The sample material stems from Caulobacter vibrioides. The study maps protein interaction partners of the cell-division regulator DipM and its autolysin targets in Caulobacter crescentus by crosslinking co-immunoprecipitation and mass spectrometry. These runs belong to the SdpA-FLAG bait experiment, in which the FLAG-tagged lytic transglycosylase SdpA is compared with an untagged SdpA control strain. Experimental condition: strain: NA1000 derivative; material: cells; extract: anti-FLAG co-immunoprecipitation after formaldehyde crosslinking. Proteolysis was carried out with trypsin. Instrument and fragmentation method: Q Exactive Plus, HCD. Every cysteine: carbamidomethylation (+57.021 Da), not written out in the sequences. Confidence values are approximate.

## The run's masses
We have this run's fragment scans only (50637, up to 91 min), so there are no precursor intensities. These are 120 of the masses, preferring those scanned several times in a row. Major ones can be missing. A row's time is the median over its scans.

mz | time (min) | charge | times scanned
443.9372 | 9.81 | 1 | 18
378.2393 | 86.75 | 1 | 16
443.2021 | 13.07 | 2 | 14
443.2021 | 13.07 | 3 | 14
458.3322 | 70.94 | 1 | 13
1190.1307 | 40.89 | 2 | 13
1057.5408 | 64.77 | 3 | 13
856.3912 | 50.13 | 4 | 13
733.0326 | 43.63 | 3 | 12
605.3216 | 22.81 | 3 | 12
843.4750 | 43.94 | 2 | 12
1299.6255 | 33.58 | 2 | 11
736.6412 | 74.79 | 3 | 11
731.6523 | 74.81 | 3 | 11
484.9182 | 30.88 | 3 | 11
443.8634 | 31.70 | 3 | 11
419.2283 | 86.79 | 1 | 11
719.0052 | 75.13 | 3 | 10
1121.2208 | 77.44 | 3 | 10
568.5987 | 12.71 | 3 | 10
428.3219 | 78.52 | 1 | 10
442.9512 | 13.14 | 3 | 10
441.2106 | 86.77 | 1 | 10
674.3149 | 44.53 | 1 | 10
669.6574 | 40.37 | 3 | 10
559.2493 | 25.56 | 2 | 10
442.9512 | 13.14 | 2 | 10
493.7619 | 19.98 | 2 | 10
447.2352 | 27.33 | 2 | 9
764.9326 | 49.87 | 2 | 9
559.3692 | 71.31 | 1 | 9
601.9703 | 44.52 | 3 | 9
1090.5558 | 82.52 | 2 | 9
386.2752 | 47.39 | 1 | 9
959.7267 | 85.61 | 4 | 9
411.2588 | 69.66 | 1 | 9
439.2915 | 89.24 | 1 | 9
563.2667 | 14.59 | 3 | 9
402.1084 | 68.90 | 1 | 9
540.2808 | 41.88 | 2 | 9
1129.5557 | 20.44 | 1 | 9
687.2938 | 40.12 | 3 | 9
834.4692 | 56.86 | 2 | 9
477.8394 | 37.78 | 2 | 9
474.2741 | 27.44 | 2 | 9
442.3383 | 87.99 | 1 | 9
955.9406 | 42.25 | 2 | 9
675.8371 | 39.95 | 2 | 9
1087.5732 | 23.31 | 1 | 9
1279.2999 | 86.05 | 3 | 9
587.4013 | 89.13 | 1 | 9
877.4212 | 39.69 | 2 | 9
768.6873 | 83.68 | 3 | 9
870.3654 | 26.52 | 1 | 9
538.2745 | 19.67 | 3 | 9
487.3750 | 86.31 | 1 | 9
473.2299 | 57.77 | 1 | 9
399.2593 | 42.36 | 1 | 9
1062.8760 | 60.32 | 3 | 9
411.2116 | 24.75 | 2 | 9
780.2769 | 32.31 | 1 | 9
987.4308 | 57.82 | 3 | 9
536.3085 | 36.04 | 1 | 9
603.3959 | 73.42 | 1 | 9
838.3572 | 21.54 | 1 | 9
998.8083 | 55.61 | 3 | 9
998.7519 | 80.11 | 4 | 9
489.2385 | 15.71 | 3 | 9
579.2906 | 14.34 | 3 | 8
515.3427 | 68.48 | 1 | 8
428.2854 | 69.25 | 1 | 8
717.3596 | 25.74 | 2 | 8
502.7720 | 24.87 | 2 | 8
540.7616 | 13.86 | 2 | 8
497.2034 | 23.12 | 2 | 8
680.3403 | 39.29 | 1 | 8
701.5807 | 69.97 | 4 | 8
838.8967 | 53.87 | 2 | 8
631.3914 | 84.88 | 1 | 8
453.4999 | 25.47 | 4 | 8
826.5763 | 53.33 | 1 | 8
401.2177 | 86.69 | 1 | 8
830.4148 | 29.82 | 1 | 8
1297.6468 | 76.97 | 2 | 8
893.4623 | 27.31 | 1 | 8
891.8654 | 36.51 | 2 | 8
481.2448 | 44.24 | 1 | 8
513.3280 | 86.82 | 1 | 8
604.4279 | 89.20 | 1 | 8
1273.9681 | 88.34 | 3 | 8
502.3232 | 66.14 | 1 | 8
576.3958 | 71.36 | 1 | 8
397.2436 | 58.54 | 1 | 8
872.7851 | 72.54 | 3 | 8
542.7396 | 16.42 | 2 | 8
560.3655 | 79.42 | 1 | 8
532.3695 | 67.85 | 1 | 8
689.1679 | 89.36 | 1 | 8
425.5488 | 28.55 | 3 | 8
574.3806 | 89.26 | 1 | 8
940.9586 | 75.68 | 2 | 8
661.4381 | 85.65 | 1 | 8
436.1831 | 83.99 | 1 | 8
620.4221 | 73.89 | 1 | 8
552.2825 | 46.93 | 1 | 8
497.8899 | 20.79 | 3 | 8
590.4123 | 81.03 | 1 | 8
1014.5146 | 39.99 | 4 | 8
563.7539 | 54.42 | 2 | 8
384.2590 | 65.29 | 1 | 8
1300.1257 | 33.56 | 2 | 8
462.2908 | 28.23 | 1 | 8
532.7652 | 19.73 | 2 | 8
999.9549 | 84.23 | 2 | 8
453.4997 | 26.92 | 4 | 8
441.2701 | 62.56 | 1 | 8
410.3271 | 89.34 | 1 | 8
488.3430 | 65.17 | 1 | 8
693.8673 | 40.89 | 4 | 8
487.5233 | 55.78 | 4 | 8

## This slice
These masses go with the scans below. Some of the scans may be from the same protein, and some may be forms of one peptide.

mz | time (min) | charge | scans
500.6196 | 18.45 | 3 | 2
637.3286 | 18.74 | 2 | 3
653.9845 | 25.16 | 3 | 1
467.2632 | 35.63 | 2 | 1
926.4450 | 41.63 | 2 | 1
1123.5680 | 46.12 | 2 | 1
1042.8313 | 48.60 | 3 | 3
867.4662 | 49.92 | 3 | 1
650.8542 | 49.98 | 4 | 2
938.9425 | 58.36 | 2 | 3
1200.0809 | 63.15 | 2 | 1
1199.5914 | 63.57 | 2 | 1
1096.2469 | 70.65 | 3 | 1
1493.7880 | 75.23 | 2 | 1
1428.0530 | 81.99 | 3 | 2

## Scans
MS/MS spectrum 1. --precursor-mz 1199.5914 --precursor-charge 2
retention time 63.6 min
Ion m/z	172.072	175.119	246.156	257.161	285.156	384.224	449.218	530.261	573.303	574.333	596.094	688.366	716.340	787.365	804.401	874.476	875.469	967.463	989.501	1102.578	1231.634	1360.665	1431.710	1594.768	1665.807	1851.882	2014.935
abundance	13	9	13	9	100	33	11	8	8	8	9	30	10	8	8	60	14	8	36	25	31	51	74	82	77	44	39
Top hit: NGLVYWAYAEEIDSVNGTAVAR, 99%
From: Glucose / sorbosone dehydrogenase (CCNA_01575, A0A0H3C7S1)
Fragment ions: b2 at 172.072 | y1 at 175.119 | y2 at 246.156 | a3 at 257.161 | b3 at 285.156 | b4 at 384.224 | internal VYW at 449.218 | b5-NH3 at 530.261 | y6 at 574.333 | y7 at 688.366 | b6-NH3 at 716.340 | b7-NH3 at 787.365 | b7 at 804.401 | y9 at 874.476 | b8 at 967.463 | y10 at 989.501 | y11 at 1102.578 | y12 at 1231.634 | y13 at 1360.665 | y14 at 1431.710 | y15 at 1594.768 | y16 at 1665.807 | y17 at 1851.882 | y18 at 2014.935

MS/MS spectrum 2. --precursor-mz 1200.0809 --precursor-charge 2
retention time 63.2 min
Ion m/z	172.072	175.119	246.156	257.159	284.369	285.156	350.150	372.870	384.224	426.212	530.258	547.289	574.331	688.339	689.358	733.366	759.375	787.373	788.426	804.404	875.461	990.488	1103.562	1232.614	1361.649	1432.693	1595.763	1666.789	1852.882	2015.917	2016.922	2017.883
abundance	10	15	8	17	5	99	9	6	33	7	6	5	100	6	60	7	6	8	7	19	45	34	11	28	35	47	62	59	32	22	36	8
Relative to scan 1, the neutral mass is about 0.98 Da heavier. Recurring here: that scan's b2, b3, b4, b7, y1, y2 and y6. Shifted by that mass: scan 1's y7 to 689.358, y9 to 875.461, y10 to 990.488, y11 to 1103.562, y12 to 1232.614.
Top hit: NGLVYWAYAEEIDSVN(deam)GTAVAR, 99%
From: Glucose / sorbosone dehydrogenase (CCNA_01575, A0A0H3C7S1)
Fragment ions: b2 at 172.072 | y1 at 175.119 | y2 at 246.156 | a3 at 257.159 | b3 at 285.156 | internal YW at 350.150 | b4 at 384.224 | b5-NH3 at 530.258 | b5 at 547.289 | y6 at 574.331 | y7 at 689.358 | b6 at 733.366 | b7-NH3 at 787.373 | y8 at 788.426 | b7 at 804.404 | y9 at 875.461 | y10 at 990.488 | y11 at 1103.562 | y12 at 1232.614 | y13 at 1361.649 | y14 at 1432.693 | y15 at 1595.763 | y16 at 1666.789 | y17 at 1852.882 | y18 at 2015.917 | y18 13C at 2016.922

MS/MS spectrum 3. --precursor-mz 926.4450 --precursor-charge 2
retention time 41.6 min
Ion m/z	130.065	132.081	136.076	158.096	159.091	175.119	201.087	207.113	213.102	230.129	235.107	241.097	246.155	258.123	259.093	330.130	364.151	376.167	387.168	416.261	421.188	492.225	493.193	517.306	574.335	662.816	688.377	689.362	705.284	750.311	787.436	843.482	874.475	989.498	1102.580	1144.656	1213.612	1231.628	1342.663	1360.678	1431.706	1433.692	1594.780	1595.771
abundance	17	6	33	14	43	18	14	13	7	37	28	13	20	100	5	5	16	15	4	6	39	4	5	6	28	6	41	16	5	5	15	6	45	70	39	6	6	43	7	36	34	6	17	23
Against scan 1, the neutral mass is about 546.29 Da lighter. Recurring here: scan 1's y7, y9, y10, y11, y12, y13, y14 and y15.
Top hit: WAYAEEIDSVNGTAVAR, 99%
From: Glucose / sorbosone dehydrogenase (CCNA_01575, A0A0H3C7S1)
Fragment ions: immonium Y at 136.076 | immonium W at 159.091 | y1 at 175.119 | internal AE at 201.087 | internal AY-CO at 207.113 | a2 at 230.129 | internal AY at 235.107 | y2 at 246.155 | b2 at 258.123 | internal EE at 259.093 | internal AEE at 330.130 | internal YAE at 364.151 | y4 at 416.261 | b3 at 421.188 | b4 at 492.225 | internal YAEE at 493.193 | y5 at 517.306 | y6 at 574.335 | y7 at 688.377 | b6 at 750.311 | y8 at 787.436 | y9 at 874.475 | y10 at 989.498 | y11 at 1102.580 | y12-H2O at 1213.612 | y12 at 1231.628 | y13-H2O at 1342.663 | y13 at 1360.678 | y14 at 1431.706 | y15 at 1594.780 | y15 13C at 1595.771

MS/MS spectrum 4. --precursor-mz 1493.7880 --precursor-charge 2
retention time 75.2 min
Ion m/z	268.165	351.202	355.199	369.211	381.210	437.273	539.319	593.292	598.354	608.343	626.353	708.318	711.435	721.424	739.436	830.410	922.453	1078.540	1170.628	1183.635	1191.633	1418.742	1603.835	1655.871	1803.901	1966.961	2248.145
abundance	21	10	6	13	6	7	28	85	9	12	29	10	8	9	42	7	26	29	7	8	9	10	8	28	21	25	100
Top hit: LSPAVTGLPAIYAEGQGGLLGVTLDPDYAK, 90%
From: Glucose / sorbosone dehydrogenase (CCNA_01575, A0A0H3C7S1)
Fragment ions: internal PAV at 268.165 | b4-H2O at 351.202 | internal SPAV at 355.199 | b4 at 369.211 | y3 at 381.210 | internal PAVTGL at 539.319 | y5 at 593.292 | a7 at 598.354 | b7-H2O at 608.343 | b7 at 626.353 | y6 at 708.318 | a8 at 711.435 | b8-H2O at 721.424 | b8 at 739.436 | y8 at 922.453 | y10 at 1078.540 | y11 at 1191.633 | y14 at 1418.742 | y16 at 1603.835 | y18 at 1803.901 | y19 at 1966.961 | y22 at 2248.145

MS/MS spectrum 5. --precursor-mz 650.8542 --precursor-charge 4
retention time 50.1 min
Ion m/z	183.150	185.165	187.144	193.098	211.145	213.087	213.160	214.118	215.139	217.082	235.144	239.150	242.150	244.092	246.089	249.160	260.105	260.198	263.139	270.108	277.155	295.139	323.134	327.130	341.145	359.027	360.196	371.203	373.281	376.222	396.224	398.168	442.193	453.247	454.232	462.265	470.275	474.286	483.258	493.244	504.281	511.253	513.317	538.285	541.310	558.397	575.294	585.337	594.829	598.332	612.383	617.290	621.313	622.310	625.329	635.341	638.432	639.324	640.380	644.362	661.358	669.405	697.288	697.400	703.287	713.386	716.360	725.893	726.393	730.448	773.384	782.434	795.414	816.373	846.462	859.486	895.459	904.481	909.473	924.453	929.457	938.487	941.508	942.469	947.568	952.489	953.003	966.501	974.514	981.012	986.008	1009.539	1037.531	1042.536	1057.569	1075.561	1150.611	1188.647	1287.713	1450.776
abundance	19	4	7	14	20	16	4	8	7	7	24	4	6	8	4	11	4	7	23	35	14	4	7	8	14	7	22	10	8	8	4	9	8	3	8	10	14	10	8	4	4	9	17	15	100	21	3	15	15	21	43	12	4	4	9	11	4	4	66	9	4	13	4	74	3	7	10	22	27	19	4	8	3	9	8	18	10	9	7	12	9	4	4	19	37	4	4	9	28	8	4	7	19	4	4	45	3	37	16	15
Top hit: VRDVAVGPDGAIYVLTDEGDGKLIK, 99%
From: Glucose / sorbosone dehydrogenase (CCNA_01575, A0A0H3C7S1)
Fragment ions: internal VL-CO at 185.165 | y3^2 at 187.144 | internal PD at 213.087 | internal VL at 213.160 | internal LT at 215.139 | internal TD at 217.082 | internal YV-CO at 235.144 | b2-NH3 at 239.150 | internal GAI at 242.150 | internal DGA at 244.092 | internal IY-CO at 249.160 | y2 at 260.198 | internal YV at 263.139 | internal GPD at 270.108 | internal IY at 277.155 | internal GPDG at 327.130 | internal PDGA at 341.145 | b3 at 371.203 | y3 at 373.281 | internal IYV at 376.222 | b4-NH3 at 453.247 | internal PDGAI at 454.232 | b4 at 470.275 | a5 at 513.317 | y10^2 at 538.285 | b5 at 541.310 | y5 at 558.397 | y11^2 at 594.829 | a6 at 612.383 | internal PDGAIY at 617.290 | y18^3 at 635.341 | b6 at 640.380 | y12^2 at 644.362 | a7 at 669.405 | b7 at 697.400 | y13^2 at 725.893 | y13^2 13C at 726.393 | y7 at 730.448 | y14^2 at 782.434 | y16^2 at 846.462 | y8 at 859.486 | y17-NH3^2 at 895.459 | b9 at 909.473 | b10 at 966.501 | y9 at 974.514 | y19^2 at 981.012 | a11 at 1009.539 | b11 at 1037.531 | y10 at 1075.561 | b12 at 1150.611 | y11 at 1188.647 | y12 at 1287.713 | y13 at 1450.776

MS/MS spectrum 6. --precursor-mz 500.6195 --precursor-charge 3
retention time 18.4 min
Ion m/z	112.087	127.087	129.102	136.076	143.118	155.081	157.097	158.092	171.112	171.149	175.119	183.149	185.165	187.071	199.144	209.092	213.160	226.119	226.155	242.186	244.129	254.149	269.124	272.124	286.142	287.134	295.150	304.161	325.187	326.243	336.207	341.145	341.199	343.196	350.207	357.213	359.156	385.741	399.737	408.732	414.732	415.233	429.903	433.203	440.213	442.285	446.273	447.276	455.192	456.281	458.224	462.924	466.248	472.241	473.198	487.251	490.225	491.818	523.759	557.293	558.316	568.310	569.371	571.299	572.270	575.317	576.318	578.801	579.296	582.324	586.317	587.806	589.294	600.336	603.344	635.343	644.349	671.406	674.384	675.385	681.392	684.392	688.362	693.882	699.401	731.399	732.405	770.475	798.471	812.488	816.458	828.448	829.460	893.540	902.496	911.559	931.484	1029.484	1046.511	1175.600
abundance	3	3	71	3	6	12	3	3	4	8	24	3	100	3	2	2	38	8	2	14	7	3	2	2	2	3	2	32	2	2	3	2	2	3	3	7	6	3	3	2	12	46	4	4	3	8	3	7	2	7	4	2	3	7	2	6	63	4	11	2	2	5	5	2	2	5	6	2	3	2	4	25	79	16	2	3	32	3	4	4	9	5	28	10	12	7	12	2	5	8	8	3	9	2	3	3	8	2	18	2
Top hit: LVLKDDKVVGEER, 99%
From: Glucose / sorbosone dehydrogenase (CCNA_01575, A0A0H3C7S1)
Fragment ions: immonium R-NH3 at 112.087 | internal VG-CO at 129.102 | internal VG at 157.097 | y1-NH3 at 158.092 | internal VV-CO at 171.149 | y1 at 175.119 | a2 at 185.165 | internal GE at 187.071 | internal VV at 199.144 | b2 at 213.160 | internal LK at 242.186 | internal KD at 244.129 | y5-H2O^2 at 286.142 | y2-NH3 at 287.134 | y5^2 at 295.150 | y2 at 304.161 | b3 at 326.243 | internal DKV at 343.196 | internal LKD at 357.213 | internal KDD at 359.156 | y7^2 at 408.732 | y11^3 at 429.903 | y3 at 433.203 | b8-H2O^2 at 447.276 | b8^2 at 456.281 | internal DDKV at 458.224 | y12^3 at 462.924 | y8^2 at 466.248 | internal LKDD at 472.241 | y4-NH3 at 473.198 | internal KDDK at 487.251 | y4 at 490.225 | y9^2 at 523.759 | b5 at 569.371 | y5-NH3 at 572.270 | y10-H2O^2 at 578.801 | y10-NH3^2 at 579.296 | y10^2 at 587.806 | y5 at 589.294 | y11-H2O^2 at 635.343 | y11^2 at 644.349 | b6 at 684.392 | y6 at 688.362 | y12^2 at 693.882 | b7 at 812.488 | y7 at 816.458 | b8-H2O at 893.540 | b8 at 911.559 | y8 at 931.484 | y9-NH3 at 1029.484 | y9 at 1046.511
Likely co-fragmented peptide: VAPGVETAVR [z=2] - b2 at 171.112 | b4 at 325.187 | y4 at 446.273 | y5 at 575.317 | y6 at 674.384 | y7 at 731.399

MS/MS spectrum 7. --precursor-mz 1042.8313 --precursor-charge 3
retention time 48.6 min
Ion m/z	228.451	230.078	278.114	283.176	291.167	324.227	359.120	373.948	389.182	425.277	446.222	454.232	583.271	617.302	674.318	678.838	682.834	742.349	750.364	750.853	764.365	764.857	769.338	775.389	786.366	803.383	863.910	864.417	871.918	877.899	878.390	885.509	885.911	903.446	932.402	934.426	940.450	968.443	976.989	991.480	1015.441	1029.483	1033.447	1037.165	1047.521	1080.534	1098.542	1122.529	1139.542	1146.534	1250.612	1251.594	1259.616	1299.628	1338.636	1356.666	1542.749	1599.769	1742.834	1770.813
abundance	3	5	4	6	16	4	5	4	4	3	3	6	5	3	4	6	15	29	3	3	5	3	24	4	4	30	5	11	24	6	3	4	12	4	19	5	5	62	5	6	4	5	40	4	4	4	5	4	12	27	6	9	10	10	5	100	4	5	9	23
Top hit: GGDELNRPEPGKNYGWPLITYGEEYSGK, 99%
From: Glucose / sorbosone dehydrogenase (CCNA_01575, A0A0H3C7S1)
Fragment ions: b3 at 230.078 | internal NY at 278.114 | internal PGK at 283.176 | y3 at 291.167 | internal PLI at 324.227 | b4 at 359.120 | internal PLIT at 425.277 | y4 at 454.232 | y5 at 583.271 | b12-NH3^2 at 617.302 | b13-NH3^2 at 674.318 | y12^2 at 678.838 | b13^2 at 682.834 | b7 at 742.349 | b14^2 at 764.365 | y7 at 769.338 | b16^2 at 885.911 | y8 at 932.402 | a9 at 940.450 | b9 at 968.443 | y9-H2O at 1015.441 | y9 at 1033.447 | precursor-NH3^3 at 1037.165 | b19^2 at 1047.521 | b11 at 1122.529 | y10 at 1146.534 | b12 at 1250.612 | y11 at 1259.616 | y12 at 1356.666 | y13 at 1542.749 | y14 at 1599.769 | a16 at 1742.834 | b16 at 1770.813

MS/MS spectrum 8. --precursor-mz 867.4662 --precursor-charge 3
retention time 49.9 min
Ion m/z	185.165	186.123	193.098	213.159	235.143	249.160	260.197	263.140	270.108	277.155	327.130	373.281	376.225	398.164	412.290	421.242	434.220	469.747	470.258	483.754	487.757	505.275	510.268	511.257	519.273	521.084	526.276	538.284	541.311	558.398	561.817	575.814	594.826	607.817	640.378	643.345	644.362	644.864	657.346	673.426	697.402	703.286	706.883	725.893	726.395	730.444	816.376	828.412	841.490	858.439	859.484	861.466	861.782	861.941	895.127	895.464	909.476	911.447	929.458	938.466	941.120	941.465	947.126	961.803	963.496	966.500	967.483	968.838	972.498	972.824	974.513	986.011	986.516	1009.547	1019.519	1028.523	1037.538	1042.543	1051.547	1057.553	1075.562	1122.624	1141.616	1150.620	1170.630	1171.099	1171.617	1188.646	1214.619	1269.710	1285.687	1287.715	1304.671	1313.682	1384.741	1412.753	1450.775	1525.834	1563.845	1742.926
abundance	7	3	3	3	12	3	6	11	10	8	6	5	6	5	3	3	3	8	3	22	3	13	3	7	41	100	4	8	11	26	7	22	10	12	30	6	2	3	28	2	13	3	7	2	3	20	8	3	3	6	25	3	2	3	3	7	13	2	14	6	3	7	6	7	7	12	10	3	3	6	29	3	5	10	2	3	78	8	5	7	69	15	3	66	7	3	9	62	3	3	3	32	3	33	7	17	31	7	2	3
Same neutral mass as scan 5, in a different charge state and at about the same time. Shared peaks include scan 5's y10, y10^2, y11, y11^2, y12, y12^2, y13 and y13^2.
Top hit: VRDVAVGPDGAIYVLTDEGDGKLIK, 99%
From: Glucose / sorbosone dehydrogenase (CCNA_01575, A0A0H3C7S1)
Fragment ions: internal VL-CO at 185.165 | internal GK at 186.123 | internal VL at 213.159 | internal YV-CO at 235.143 | internal IY-CO at 249.160 | y2 at 260.197 | internal YV at 263.140 | internal GPD at 270.108 | internal IY at 277.155 | internal GPDG at 327.130 | y3 at 373.281 | internal IYV at 376.225 | internal GKLI at 412.290 | y8-H2O^2 at 421.242 | b10^2 at 483.754 | y9^2 at 487.757 | b11-H2O^2 at 510.268 | b11^2 at 519.273 | y10^2 at 538.284 | b5 at 541.311 | y5 at 558.398 | b12^2 at 575.814 | y11^2 at 594.826 | b6 at 640.378 | y12^2 at 644.362 | y12^2 13C at 644.864 | b13^2 at 657.346 | y6 at 673.426 | b7 at 697.402 | b14^2 at 706.883 | y13^2 at 725.893 | y13^2 13C at 726.395 | y7 at 730.444 | y8 at 859.484 | precursor-H2O^3 at 861.466 | y17-NH3^2 at 895.464 | b9 at 909.476 | b10 at 966.500 | y19-NH3^2 at 972.498 | y9 at 974.513 | a11 at 1009.547 | b11-H2O at 1019.519 | b11 at 1037.538 | y10-H2O at 1057.553 | y10 at 1075.562 | a12 at 1122.624 | b12 at 1150.620 | y11-H2O at 1170.630 | b23^2 at 1171.099 | y11-NH3 at 1171.617 | y11 at 1188.646 | y12-H2O at 1269.710 | a13 at 1285.687 | y12 at 1287.715 | b13 at 1313.682 | b14 at 1412.753 | y13 at 1450.775 | b15 at 1525.834

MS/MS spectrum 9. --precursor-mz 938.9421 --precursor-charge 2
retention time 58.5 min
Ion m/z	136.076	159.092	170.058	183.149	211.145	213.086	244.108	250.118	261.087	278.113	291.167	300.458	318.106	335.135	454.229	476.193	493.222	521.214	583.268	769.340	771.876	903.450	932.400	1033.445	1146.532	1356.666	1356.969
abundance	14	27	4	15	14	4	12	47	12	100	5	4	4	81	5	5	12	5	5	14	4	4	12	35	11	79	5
Compared with scan 7, the neutral mass is about 1249.60 Da lighter. Recurring here: that scan's y3, y4, y5, y7, y8, y9, y10 and y12. Moved by the same mass: scan 7's b16 to 521.214 (b4 here).
Top hit: NYGWPLITYGEEYSGK, 99%
From: Glucose / sorbosone dehydrogenase (CCNA_01575, A0A0H3C7S1)
Fragment ions: immonium Y at 136.076 | immonium W at 159.092 | internal PL-CO at 183.149 | internal PL at 211.145 | internal GW at 244.108 | a2 at 250.118 | b2-NH3 at 261.087 | b2 at 278.113 | y3 at 291.167 | b3-NH3 at 318.106 | b3 at 335.135 | y4 at 454.229 | a4 at 493.222 | b4 at 521.214 | y5 at 583.268 | y7 at 769.340 | y13^2 at 771.876 | y8 at 932.400 | y9 at 1033.445 | y10 at 1146.532 | y12 at 1356.666

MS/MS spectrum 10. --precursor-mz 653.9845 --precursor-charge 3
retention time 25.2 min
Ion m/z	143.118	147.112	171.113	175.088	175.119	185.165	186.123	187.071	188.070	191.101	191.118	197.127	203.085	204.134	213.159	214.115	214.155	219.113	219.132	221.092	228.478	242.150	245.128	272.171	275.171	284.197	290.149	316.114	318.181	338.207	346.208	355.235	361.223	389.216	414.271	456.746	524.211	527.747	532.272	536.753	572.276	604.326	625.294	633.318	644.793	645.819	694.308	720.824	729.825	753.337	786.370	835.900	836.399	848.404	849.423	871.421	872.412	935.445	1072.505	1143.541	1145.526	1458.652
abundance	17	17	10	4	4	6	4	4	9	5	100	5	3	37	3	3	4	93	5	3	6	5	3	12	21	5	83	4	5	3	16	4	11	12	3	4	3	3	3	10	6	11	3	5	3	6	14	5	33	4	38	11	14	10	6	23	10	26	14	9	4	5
Top hit: AFAVIADEAHSSQTGEAAGK, 99%
From: Type I restriction-modification system restriction subunit (CCNA_00659, A0A0H3C5A5)
Fragment ions: internal AV-CO at 143.118 | y1 at 147.112 | internal AV at 171.113 | internal VI-CO at 185.165 | y2-H2O at 186.123 | internal AD at 187.071 | a2 at 191.118 | y2 at 204.134 | internal VI at 213.159 | b2 at 219.113 | y3 at 275.171 | internal AVI at 284.197 | b3 at 290.149 | internal ADE at 316.114 | internal FAV at 318.181 | y4 at 346.208 | internal AVIA at 355.235 | a4 at 361.223 | b4 at 389.216 | y11-H2O^2 at 527.747 | y6 at 532.272 | y11^2 at 536.753 | y12^2 at 572.276 | y7 at 633.318 | y14^2 at 694.308 | y15-H2O^2 at 720.824 | y15^2 at 729.825 | y16^2 at 786.370 | y17^2 at 835.900 | y17^2 13C at 836.399 | y9 at 848.404 | y18^2 at 871.421 | y10 at 935.445 | y11 at 1072.505 | y12 at 1143.541 | y15 at 1458.652

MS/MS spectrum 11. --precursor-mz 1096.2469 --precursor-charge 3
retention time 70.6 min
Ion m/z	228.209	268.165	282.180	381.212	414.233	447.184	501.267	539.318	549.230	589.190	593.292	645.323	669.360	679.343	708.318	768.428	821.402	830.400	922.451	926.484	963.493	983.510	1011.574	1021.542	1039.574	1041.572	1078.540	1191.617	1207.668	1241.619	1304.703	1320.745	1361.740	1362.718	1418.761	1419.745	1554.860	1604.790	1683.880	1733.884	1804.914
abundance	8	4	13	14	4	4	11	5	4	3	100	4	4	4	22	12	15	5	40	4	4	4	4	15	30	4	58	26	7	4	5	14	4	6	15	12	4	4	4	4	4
Relative to scan 4, this peptide measures about 300.16 Da heavier. Shared peaks include scan 4's y3, y5, y6, y8, y10, y11 and y14. Shifted by that mass: that scan's b4 to 669.360 (b7 here), b8 to 1039.574 (b11 here).
Top hit: DGKLSPAVTGLPAIYAEGQGGLLGVTLDPDYAK, 99%
From: Glucose / sorbosone dehydrogenase (CCNA_01575, A0A0H3C7S1)
Fragment ions: internal PAV at 268.165 | internal LPA at 282.180 | y3 at 381.212 | b4 at 414.233 | internal PDYA at 447.184 | b5 at 501.267 | internal PAVTGL at 539.318 | y5 at 593.292 | internal PAIYAE at 645.323 | b7 at 669.360 | y6 at 708.318 | b8 at 768.428 | y7 at 821.402 | y8 at 922.451 | b10 at 926.484 | b20^2 at 963.493 | b21-NH3^2 at 983.510 | b11 at 1039.574 | y10 at 1078.540 | y11 at 1191.617 | b13 at 1207.668 | y12 at 1304.703 | b14 at 1320.745 | y13 at 1361.740 | y14 at 1418.761 | b16 at 1554.860 | b17 at 1683.880

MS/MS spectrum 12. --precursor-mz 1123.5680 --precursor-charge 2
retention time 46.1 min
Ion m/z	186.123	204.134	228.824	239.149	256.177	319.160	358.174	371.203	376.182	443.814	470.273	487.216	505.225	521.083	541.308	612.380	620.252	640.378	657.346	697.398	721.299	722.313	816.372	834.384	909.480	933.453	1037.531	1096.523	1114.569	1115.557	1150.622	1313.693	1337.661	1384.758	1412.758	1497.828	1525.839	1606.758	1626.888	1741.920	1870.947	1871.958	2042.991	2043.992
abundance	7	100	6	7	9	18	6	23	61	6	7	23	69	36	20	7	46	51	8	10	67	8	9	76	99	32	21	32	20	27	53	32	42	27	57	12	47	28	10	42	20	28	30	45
Relative to scan 8, this peptide measures about 354.26 Da lighter. Recurring here: scan 8's b7, b9, b11, b12, b13, b13^2, b14 and b15. Shifted by that mass: that scan's y7 to 376.182 (y4 here), y8 to 505.225 (y5 here), y9 to 620.252 (y6 here), y10 to 721.299 (y7 here), y11 to 834.384 (y8 here).
Top hit: VRDVAVGPDGAIYVLTDEGDGK, 99%
From: Glucose / sorbosone dehydrogenase (CCNA_01575, A0A0H3C7S1)
Fragment ions: y2-H2O at 186.123 | y2 at 204.134 | b2-NH3 at 239.149 | b2 at 256.177 | y3 at 319.160 | y4-H2O at 358.174 | b3 at 371.203 | y4 at 376.182 | b4 at 470.273 | y5-H2O at 487.216 | y5 at 505.225 | b5 at 541.308 | a6 at 612.380 | y6 at 620.252 | b6 at 640.378 | b13^2 at 657.346 | b7 at 697.398 | y7 at 721.299 | y8-H2O at 816.372 | y8 at 834.384 | b9 at 909.480 | y9 at 933.453 | b11 at 1037.531 | y10 at 1096.523 | precursor-H2O^2 at 1114.569 | b12 at 1150.622 | b13 at 1313.693 | y13 at 1337.661 | a14 at 1384.758 | b14 at 1412.758 | b15 at 1525.839 | y16 at 1606.758 | b16 at 1626.888 | b17 at 1741.920 | b18 at 1870.947 | b18 13C at 1871.958 | b20 at 2042.991 | b20 13C at 2043.992

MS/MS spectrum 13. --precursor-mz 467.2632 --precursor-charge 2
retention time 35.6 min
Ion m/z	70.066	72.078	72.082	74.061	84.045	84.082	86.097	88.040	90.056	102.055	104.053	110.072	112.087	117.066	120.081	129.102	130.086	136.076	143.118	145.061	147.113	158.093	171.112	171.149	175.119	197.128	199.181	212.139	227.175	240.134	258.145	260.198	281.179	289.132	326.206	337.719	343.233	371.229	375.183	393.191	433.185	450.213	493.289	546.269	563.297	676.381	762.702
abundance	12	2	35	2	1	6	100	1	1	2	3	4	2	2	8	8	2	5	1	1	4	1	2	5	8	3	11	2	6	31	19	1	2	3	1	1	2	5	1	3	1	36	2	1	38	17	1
Top hit: GSLLIGSMR, 99%
From: Glucose / sorbosone dehydrogenase (CCNA_01575, A0A0H3C7S1)
Fragment ions: immonium L/I at 86.097 | immonium M at 104.053 | immonium R-NH3 at 112.087 | a2 at 117.066 | internal IG-CO at 143.118 | b2 at 145.061 | y1-NH3 at 158.093 | internal IG at 171.112 | y1 at 175.119 | internal LL-CO at 199.181 | internal LL at 227.175 | b3-H2O at 240.134 | b3 at 258.145 | y2-NH3 at 289.132 | a4 at 343.233 | b4 at 371.229 | y3-H2O at 375.183 | y3 at 393.191 | y4-NH3 at 433.185 | y4 at 450.213 | y5-NH3 at 546.269 | y5 at 563.297 | y6 at 676.381

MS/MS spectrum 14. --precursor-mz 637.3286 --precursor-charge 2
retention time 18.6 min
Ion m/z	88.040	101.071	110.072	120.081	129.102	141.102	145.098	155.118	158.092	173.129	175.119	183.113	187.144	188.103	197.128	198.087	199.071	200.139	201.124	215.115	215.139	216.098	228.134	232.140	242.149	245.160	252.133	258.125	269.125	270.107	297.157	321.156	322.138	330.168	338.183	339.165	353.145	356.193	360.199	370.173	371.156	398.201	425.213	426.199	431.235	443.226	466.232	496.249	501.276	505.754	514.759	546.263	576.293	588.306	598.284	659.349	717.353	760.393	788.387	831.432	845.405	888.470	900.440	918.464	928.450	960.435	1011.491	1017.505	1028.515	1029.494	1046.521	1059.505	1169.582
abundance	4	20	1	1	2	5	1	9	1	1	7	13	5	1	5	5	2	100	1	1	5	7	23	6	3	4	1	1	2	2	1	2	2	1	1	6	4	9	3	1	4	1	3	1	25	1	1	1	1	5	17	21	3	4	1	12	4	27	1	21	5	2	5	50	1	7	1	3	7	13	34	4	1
Top hit: NIQSATLDAQGR, 99%
From: Glucose / sorbosone dehydrogenase (CCNA_01575, A0A0H3C7S1)
Fragment ions: immonium D at 88.040 | immonium Q at 101.071 | y1-NH3 at 158.092 | y1 at 175.119 | internal TL-CO at 187.144 | internal QS-CO at 188.103 | internal TL-H2O at 197.128 | internal QS-H2O at 198.087 | a2 at 200.139 | y2-NH3 at 215.115 | internal TL at 215.139 | internal QS at 216.098 | b2 at 228.134 | y2 at 232.140 | internal IQ at 242.149 | internal TLD at 330.168 | b3-H2O at 338.183 | b3-NH3 at 339.165 | b3 at 356.193 | y3 at 360.199 | b4-H2O at 425.213 | b4-NH3 at 426.199 | y4 at 431.235 | b4 at 443.226 | b5-H2O at 496.249 | y10-H2O^2 at 514.759 | y5 at 546.263 | b6-NH3 at 598.284 | y6 at 659.349 | y7 at 760.393 | y8 at 831.432 | y9 at 918.464 | y10-H2O at 1028.515 | y10-NH3 at 1029.494 | y10 at 1046.521

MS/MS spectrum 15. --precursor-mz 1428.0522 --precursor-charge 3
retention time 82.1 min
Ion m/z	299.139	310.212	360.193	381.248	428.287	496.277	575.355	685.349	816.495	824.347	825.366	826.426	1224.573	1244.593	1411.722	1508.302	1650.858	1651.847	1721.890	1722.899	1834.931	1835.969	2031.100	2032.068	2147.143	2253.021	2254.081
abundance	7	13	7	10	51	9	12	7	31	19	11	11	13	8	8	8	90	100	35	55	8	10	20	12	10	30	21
Top hit: AISDGATQKEGLEQPVYYWDPVIAPSGMALYDGALFPALK, 60%
From: Glucose / sorbosone dehydrogenase (CCNA_01575, A0A0H3C7S1), if the peptide is right
Fragment ions: internal PVI at 310.212 | internal PVY at 360.193 | internal PVIA at 381.248 | y4 at 428.287 | y5 at 575.355 | y8 at 816.495 | y16 at 1650.858 | y17 at 1721.890 | y17 13C at 1722.899 | y20 at 2031.100

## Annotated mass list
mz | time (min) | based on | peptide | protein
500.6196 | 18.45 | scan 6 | LVLKDDKVVGEER | Glucose / sorbosone dehydrogenase (A0A0H3C7S1)
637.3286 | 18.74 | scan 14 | NIQSATLDAQGR | Glucose / sorbosone dehydrogenase (A0A0H3C7S1)
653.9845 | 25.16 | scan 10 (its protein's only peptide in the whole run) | AFAVIADEAHSSQTGEAAGK | Type I restriction-modification system restriction subunit (A0A0H3C5A5) (rests on one peptide)
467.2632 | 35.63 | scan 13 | GSLLIGSMR | Glucose / sorbosone dehydrogenase (A0A0H3C7S1)
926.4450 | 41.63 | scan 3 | WAYAEEIDSVNGTAVAR | Glucose / sorbosone dehydrogenase (A0A0H3C7S1)
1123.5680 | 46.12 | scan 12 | VRDVAVGPDGAIYVLTDEGDGK | Glucose / sorbosone dehydrogenase (A0A0H3C7S1)
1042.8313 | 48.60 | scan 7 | GGDELNRPEPGKNYGWPLITYGEEYSGK | Glucose / sorbosone dehydrogenase (A0A0H3C7S1)
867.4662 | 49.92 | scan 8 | VRDVAVGPDGAIYVLTDEGDGKLIK | Glucose / sorbosone dehydrogenase (A0A0H3C7S1)
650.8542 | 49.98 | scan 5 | VRDVAVGPDGAIYVLTDEGDGKLIK | Glucose / sorbosone dehydrogenase (A0A0H3C7S1)
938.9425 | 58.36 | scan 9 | NYGWPLITYGEEYSGK | Glucose / sorbosone dehydrogenase (A0A0H3C7S1)
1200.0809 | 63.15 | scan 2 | NGLVYWAYAEEIDSVN(deam)GTAVAR | Glucose / sorbosone dehydrogenase (A0A0H3C7S1)
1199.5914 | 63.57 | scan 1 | NGLVYWAYAEEIDSVNGTAVAR | Glucose / sorbosone dehydrogenase (A0A0H3C7S1)
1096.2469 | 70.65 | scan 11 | DGKLSPAVTGLPAIYAEGQGGLLGVTLDPDYAK | Glucose / sorbosone dehydrogenase (A0A0H3C7S1)
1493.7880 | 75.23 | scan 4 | LSPAVTGLPAIYAEGQGGLLGVTLDPDYAK | Glucose / sorbosone dehydrogenase (A0A0H3C7S1)
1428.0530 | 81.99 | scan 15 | AISDGATQKEGLEQPVYYWDPVIAPSGMALYDGALFPALK (uncertain) | Glucose / sorbosone dehydrogenase (A0A0H3C7S1), if the peptide is right

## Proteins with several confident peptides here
- Scans 1, 2, 3, 4, 5, 6, 7, 8, 9, 11, 12, 13 and 14: 11 peptides of Glucose / sorbosone dehydrogenase (CCNA_01575, A0A0H3C7S1). These scans cover residues 100-154, 254-265, 275-302, 343-351, 358-370 and 379-403 of its 408 residues. Scan 15 may belong here too.